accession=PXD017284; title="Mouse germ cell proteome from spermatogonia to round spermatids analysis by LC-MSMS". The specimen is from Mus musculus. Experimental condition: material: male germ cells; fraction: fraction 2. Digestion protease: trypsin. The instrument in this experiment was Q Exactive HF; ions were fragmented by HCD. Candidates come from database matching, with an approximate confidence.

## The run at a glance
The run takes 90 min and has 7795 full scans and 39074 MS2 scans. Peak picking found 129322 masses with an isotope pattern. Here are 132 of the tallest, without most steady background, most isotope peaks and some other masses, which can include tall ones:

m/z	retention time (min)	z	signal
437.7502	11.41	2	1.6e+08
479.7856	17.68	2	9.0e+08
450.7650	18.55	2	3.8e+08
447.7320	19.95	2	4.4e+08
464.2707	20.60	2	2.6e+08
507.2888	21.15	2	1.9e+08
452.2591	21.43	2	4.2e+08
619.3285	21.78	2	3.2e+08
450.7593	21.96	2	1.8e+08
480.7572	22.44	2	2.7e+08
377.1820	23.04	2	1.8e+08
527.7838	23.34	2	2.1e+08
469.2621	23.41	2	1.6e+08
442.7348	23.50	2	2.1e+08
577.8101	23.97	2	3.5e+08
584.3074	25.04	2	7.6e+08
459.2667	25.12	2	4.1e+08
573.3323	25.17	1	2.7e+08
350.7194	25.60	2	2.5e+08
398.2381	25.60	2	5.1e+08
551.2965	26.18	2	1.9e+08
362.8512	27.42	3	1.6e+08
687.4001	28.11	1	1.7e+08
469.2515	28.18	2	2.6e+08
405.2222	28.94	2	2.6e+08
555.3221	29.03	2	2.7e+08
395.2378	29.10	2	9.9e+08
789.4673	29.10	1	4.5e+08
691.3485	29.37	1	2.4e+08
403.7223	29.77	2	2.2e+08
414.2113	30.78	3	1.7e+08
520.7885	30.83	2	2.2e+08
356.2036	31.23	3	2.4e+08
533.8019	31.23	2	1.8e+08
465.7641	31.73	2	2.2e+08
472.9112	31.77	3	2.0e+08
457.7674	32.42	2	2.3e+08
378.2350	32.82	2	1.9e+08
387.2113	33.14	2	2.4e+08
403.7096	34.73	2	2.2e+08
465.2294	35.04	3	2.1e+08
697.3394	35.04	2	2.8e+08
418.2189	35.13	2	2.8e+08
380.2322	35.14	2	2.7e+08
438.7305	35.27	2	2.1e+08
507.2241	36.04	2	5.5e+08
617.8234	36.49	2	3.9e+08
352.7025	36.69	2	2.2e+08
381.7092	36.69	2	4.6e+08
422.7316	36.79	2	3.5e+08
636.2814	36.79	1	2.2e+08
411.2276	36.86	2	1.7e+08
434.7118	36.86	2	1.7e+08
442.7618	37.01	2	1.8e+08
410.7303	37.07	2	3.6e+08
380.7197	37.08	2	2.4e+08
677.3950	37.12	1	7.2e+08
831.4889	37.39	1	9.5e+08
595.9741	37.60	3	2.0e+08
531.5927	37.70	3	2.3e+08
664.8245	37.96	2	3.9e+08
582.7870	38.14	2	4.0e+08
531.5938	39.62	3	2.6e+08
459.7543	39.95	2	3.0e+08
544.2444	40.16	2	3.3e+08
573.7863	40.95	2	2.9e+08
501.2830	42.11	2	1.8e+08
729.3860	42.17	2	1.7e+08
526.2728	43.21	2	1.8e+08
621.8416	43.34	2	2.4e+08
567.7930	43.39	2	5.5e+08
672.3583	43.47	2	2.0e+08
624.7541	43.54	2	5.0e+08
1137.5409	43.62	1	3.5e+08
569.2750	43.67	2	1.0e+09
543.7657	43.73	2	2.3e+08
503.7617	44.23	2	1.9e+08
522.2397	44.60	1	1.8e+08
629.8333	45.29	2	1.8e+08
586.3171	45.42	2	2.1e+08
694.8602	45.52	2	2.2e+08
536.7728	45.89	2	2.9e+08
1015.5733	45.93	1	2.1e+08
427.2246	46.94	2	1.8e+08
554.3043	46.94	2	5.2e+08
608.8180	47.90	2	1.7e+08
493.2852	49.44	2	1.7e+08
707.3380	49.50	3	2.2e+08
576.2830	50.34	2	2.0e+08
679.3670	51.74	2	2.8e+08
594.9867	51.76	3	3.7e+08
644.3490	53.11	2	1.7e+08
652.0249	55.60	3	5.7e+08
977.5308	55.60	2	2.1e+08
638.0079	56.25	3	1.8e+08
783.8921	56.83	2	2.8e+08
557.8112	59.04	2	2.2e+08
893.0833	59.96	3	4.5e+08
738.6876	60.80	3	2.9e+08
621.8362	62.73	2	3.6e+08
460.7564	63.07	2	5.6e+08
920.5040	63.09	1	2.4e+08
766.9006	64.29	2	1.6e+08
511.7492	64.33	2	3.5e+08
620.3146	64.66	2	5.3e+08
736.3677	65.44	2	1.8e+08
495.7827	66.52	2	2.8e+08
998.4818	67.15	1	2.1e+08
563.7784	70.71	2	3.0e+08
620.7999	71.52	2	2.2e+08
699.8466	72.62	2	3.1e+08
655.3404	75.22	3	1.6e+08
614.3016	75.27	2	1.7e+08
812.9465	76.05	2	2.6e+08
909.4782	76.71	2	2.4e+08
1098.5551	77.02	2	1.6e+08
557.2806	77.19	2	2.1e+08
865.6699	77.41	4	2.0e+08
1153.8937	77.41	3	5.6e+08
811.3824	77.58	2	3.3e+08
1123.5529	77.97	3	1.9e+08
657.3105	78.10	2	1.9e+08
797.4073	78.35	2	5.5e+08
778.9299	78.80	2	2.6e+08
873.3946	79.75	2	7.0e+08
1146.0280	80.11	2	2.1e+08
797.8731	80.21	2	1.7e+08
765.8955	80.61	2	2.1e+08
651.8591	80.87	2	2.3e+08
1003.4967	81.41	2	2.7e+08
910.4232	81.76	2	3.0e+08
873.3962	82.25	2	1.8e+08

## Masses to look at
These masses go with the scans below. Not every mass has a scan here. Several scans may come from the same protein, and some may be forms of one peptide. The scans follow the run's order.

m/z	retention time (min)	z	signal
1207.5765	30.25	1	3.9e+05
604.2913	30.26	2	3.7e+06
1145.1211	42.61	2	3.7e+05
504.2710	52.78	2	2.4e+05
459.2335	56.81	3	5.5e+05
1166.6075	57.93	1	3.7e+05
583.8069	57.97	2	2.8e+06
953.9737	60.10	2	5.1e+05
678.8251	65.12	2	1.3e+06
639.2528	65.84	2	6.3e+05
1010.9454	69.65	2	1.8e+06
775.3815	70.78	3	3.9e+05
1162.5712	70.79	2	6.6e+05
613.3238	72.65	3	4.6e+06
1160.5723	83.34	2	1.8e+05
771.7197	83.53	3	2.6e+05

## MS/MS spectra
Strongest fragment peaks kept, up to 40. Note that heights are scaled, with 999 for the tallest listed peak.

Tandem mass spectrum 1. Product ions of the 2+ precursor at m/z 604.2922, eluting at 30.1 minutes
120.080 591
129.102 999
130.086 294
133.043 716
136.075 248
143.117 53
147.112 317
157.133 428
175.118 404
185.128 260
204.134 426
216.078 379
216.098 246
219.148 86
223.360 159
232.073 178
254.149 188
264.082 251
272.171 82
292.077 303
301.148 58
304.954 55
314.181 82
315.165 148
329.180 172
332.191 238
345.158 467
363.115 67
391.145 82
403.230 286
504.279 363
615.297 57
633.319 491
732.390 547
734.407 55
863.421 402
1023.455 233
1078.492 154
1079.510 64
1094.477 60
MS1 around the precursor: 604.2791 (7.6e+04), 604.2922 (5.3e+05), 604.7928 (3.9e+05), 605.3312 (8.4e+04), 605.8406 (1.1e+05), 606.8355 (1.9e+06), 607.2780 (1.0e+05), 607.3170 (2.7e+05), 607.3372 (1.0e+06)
Rank 1: LAC(+57.02)MVETAQGK
Confidence: 0.99
Peak identities: 129.102 -> y1-H2O, 130.086 -> y1-NH3, 133.043 -> imm. C(cam), 147.112 -> y1, 157.133 -> a2, 185.128 -> b2, 204.134 -> y2, 232.073 -> int AC(+57.02), 264.082 -> int C(+57.02)M-CO, 292.077 -> int C(+57.02)M, 301.148 -> int TAQ, 314.181 -> y3-H2O, 315.165 -> y3-NH3, 332.191 -> y3, 345.158 -> b3, 363.115 -> int AC(+57.02)M, 391.145 -> int C(+57.02)MV, 403.230 -> y4, 504.279 -> y5, 615.297 -> y6-H2O, 633.319 -> y6, 732.390 -> y7, 863.421 -> y8, 1023.455 -> y9, 1094.477 -> y10

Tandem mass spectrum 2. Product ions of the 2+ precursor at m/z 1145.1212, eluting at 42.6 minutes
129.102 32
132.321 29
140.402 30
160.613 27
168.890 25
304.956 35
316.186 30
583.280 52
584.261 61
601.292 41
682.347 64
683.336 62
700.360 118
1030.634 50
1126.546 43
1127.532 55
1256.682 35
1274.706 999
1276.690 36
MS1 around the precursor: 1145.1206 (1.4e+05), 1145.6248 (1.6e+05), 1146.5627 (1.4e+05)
Rank 1: no reliable match

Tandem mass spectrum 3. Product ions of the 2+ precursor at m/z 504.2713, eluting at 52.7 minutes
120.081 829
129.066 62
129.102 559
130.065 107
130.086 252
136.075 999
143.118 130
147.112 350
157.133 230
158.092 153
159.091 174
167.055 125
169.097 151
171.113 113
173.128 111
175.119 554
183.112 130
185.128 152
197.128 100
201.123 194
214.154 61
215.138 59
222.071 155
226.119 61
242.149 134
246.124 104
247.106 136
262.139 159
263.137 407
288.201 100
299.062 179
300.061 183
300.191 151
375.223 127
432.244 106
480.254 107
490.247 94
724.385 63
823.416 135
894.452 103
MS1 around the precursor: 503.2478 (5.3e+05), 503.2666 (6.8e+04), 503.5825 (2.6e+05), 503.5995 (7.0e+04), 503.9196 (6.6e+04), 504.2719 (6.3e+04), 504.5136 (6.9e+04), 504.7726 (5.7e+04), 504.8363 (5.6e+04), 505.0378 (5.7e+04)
Rank 1: IAGLYDLDK
Confidence: 0.99
Peak identities: 129.102 -> y1-H2O, 130.086 -> y1-NH3, 136.075 -> imm. Y, 147.112 -> y1, 157.133 -> a2, 185.128 -> b2, 214.154 -> a3, 242.149 -> b3, 262.139 -> y2, 375.223 -> y3, 490.247 -> y4, 823.416 -> y7, 894.452 -> y8

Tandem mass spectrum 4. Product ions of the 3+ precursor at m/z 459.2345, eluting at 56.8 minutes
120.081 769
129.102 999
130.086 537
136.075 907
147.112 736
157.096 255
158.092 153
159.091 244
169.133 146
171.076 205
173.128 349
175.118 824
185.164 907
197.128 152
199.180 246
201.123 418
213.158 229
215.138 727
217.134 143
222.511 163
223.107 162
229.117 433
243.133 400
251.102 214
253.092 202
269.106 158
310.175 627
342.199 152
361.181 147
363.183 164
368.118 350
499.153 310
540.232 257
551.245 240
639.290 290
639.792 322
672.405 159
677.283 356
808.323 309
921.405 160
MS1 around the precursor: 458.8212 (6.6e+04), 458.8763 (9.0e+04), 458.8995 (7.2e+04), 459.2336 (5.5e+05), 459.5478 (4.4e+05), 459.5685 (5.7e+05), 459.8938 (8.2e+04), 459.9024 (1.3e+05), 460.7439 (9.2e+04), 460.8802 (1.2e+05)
Rank 1: LVELLMHN(+0.98)DYK
Confidence: 0.95
Peak identities: 129.102 -> y1-H2O, 130.086 -> y1-NH3, 136.075 -> imm. Y, 147.112 -> y1, 185.164 -> a2, 213.158 -> b2, 310.175 -> y2, 342.199 -> b3, 368.118 -> int HN(+0.98)D, 499.153 -> int MHN(+0.98)D, 540.232 -> y4, 677.283 -> y5, 808.323 -> y6, 921.405 -> y7

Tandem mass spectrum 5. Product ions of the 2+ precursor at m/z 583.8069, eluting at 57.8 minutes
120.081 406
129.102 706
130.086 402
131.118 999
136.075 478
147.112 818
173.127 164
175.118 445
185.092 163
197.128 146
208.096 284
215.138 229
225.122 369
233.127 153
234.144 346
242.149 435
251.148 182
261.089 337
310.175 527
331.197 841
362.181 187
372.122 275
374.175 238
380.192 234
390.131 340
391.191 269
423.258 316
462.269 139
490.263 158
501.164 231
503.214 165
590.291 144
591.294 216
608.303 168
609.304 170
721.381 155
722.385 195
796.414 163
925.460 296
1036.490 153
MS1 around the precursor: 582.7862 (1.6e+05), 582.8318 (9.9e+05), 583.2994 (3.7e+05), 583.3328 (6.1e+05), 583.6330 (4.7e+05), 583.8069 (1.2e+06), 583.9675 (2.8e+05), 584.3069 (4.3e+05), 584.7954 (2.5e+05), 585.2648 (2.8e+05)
Rank 1: LQEMEILYK
Confidence: 0.99
Peak identities: 129.102 -> y1-H2O, 130.086 -> y1-NH3, 136.075 -> imm. Y, 147.112 -> y1, 225.122 -> b2-NH3, 242.149 -> b2, 310.175 -> y2, 372.122 -> int EME-H2O, 374.175 -> int MEI, 390.131 -> int EME, 423.258 -> y3, 503.214 -> int EMEI, 925.460 -> y7, 1036.490 -> y8-NH3

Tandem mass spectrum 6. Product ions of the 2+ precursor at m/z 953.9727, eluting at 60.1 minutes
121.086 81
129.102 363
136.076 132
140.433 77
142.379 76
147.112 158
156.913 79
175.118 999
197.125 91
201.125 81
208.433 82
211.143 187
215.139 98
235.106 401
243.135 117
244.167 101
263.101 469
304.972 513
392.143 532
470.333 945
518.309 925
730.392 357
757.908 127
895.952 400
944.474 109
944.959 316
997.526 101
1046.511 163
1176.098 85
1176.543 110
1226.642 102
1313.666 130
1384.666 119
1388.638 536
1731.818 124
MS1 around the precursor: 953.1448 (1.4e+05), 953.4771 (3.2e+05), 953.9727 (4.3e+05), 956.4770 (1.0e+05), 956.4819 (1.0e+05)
Rank 1: DFELASTQQRPDMVLR selected as M+1
Confidence: 0.90
Peak identities: 175.118 -> y1, 215.139 -> int EL-CO, 235.106 -> a2, 243.135 -> int EL, 263.101 -> b2, 392.143 -> b3, 518.309 -> y4, 730.392 -> y6, 757.908 -> y13(2+), 895.952 -> y15(2+), 944.474 -> p-H2O(2+), 944.959 -> p-NH3(2+), 997.526 -> y8-NH3, 1176.543 -> b10, 1226.642 -> y10-NH3, 1313.666 -> y11-NH3, 1388.638 -> b12, 1731.818 -> b15

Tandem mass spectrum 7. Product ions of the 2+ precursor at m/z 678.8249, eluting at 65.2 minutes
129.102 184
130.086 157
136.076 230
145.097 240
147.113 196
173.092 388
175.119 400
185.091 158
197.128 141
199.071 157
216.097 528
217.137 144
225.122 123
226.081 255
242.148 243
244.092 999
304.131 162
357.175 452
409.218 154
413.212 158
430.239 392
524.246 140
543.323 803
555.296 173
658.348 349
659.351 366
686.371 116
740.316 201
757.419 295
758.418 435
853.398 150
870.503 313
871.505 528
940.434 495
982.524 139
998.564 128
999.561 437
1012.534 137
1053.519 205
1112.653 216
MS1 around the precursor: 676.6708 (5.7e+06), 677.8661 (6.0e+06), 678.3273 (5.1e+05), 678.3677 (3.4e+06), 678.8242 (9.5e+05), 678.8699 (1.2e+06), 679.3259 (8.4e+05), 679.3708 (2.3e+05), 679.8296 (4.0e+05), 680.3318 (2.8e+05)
Rank 1: TAMLSLTDDSFR
Confidence: 0.99
Peak identities: 145.097 -> a2, 173.092 -> b2, 175.119 -> y1, 304.131 -> b3, 409.218 -> y3, 524.246 -> y4, 740.316 -> y6, 853.398 -> y7, 940.434 -> y8, 1053.519 -> y9
Probable second peptide in the scan: NELQLVDLPTGR/2 at m/z 677.87, with 244.092 -> b2, 357.175 -> b3, 430.239 -> y4, 543.323 -> y5, 658.348 -> y6, 757.419 -> y7, 870.503 -> y8, 998.564 -> y9

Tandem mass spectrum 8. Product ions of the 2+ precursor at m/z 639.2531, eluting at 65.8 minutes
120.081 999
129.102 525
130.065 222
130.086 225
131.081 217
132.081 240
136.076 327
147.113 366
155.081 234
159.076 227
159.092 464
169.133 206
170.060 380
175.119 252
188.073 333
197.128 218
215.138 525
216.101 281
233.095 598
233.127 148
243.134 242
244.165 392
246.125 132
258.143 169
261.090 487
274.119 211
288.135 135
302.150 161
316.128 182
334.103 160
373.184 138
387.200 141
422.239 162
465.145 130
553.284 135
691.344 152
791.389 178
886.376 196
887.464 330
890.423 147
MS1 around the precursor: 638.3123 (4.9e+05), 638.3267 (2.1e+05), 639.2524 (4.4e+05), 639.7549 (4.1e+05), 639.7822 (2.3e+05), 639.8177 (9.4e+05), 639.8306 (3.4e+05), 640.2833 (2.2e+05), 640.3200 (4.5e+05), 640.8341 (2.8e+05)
Rank 1: MEMSMDMFQK
Confidence: 0.99
Peak identities: 120.081 -> imm. F, 129.102 -> y1-H2O, 130.086 -> y1-NH3, 147.113 -> y1, 233.095 -> a2, 258.143 -> y2-NH3, 261.090 -> b2, 422.239 -> y3, 465.145 -> int MSMD, 553.284 -> y4, 886.376 -> y7

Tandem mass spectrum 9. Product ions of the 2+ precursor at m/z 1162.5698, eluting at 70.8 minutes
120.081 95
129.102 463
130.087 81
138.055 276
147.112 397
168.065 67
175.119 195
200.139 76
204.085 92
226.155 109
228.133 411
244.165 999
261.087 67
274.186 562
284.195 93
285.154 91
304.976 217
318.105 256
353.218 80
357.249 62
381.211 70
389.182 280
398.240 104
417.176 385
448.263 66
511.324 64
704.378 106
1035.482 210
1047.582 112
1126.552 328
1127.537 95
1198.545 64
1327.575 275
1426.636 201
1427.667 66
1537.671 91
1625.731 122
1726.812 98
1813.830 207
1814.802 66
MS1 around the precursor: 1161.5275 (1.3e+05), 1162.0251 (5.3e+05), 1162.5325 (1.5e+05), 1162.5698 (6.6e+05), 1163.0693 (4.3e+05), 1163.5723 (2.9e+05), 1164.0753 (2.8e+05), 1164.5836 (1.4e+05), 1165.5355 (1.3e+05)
Rank 1: GIINLSTAQVEYSEDQQAMVK
Confidence: 0.99
Peak identities: 129.102 -> y1-H2O, 130.087 -> y1-NH3, 147.112 -> y1, 284.195 -> b3, 381.211 -> b4-NH3, 398.240 -> b4, 448.263 -> y4, 511.324 -> b5, 704.378 -> y6, 1035.482 -> y9, 1198.545 -> y10, 1327.575 -> y11, 1426.636 -> y12, 1537.671 -> y13-NH3, 1625.731 -> y14, 1726.812 -> y15, 1813.830 -> y16

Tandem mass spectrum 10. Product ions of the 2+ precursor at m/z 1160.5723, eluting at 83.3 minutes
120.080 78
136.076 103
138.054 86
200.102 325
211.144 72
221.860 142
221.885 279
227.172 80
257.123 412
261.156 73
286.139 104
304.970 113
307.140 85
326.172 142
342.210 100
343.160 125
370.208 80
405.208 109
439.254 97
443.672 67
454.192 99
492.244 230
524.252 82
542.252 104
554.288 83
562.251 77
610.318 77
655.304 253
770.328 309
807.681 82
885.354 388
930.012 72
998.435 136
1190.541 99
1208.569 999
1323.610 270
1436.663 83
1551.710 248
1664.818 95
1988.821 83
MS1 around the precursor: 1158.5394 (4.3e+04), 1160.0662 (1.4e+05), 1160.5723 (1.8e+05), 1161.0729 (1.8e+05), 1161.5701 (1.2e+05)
Rank 1: AQGLGDIIDIDPLIDDYSGSGGK selected as M+1
Confidence: 0.99
Peak identities: 136.076 -> imm. Y, 200.102 -> b2, 211.144 -> int PL, 257.123 -> b3, 261.156 -> y3, 286.139 -> int LGD, 326.172 -> int IDP, 342.210 -> a4, 343.160 -> int GLGD, 370.208 -> b4, 405.208 -> y5, 439.254 -> int IDPL, 492.244 -> y6, 524.252 -> b6-H2O, 542.252 -> b6, 655.304 -> y7, 770.328 -> y8, 885.354 -> y9, 998.435 -> y10, 1208.569 -> y12, 1323.610 -> y13, 1436.663 -> y14, 1551.710 -> y15, 1664.818 -> b16

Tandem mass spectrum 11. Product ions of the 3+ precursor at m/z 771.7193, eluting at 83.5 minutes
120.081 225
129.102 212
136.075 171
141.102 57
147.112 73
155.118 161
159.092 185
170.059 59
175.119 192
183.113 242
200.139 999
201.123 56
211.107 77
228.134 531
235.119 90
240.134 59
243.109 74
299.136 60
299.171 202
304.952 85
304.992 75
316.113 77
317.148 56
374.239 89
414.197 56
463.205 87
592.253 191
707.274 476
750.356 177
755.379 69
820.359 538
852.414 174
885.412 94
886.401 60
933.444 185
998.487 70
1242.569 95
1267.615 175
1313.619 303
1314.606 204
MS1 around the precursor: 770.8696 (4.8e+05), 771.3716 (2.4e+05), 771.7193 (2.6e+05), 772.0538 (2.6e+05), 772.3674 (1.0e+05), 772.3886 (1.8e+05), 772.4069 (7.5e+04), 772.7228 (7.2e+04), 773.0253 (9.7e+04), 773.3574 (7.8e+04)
Rank 1: STQVPHFLLEDLLLDEC(+57.02)GAR
Confidence: 0.90
Peak identities: 120.081 -> imm. F, 175.119 -> y1, 299.136 -> b3-H2O, 317.148 -> b3, 463.205 -> y4, 592.253 -> y5, 707.274 -> y6, 820.359 -> y7, 933.444 -> y8, 1267.615 -> b11
Probable second peptide in the scan: NLADEIESYMNLK/2 at m/z 770.37, with 147.112 -> y1, 228.134 -> b2, 299.171 -> b3, 374.239 -> y3, 414.197 -> b4, 755.379 -> y6

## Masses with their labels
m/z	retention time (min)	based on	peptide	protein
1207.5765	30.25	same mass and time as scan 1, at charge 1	LAC(+57.02)MVETAQGK	Dhx29
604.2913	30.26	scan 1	LAC(+57.02)MVETAQGK	Dhx29
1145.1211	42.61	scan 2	no label	-
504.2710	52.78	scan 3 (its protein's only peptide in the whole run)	IAGLYDLDK	Snrk (rests on one peptide)
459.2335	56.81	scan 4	LVELLMHN(+0.98)DYK	Kpna6 (or a close relative)
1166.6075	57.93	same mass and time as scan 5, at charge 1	LQEMEILYK	Kif1b
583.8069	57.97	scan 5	LQEMEILYK	Kif1b
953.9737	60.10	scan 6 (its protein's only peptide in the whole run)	DFELASTQQRPDMVLR selected as M+1	Tbc1d20 (rests on one peptide)
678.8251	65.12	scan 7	TAMLSLTDDSFR	Ppp4r4
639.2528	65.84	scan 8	MEMSMDMFQK	Ppp4r4
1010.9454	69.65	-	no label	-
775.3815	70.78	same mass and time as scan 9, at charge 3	GIINLSTAQVEYSEDQQAMVK	Kif1b
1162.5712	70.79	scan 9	GIINLSTAQVEYSEDQQAMVK	Kif1b
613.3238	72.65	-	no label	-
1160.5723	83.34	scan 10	AQGLGDIIDIDPLIDDYSGSGGK selected as M+1	Kif1b
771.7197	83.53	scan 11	STQVPHFLLEDLLLDEC(+57.02)GAR	Dhx29

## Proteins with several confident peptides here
- Scans 1 and 11: 2 peptides of ATP-dependent RNA helicase DHX29 (Dhx29, Q6PGC1). These scans cover residues 601-620 and 1239-1249 of its 1365 residues.
- Scans 5, 9 and 10: 3 peptides of Kinesin-like protein KIF1B (Kif1b, Q60575). These scans cover residues 385-407, 682-690 and 1743-1763 of its 1816 residues.
- Scans 7 and 8: 2 peptides of Serine/threonine-protein phosphatase 4 regulatory subunit 4 (Ppp4r4, Q8C0Y0). These scans cover residues 680-689 and 812-823 of its 875 residues.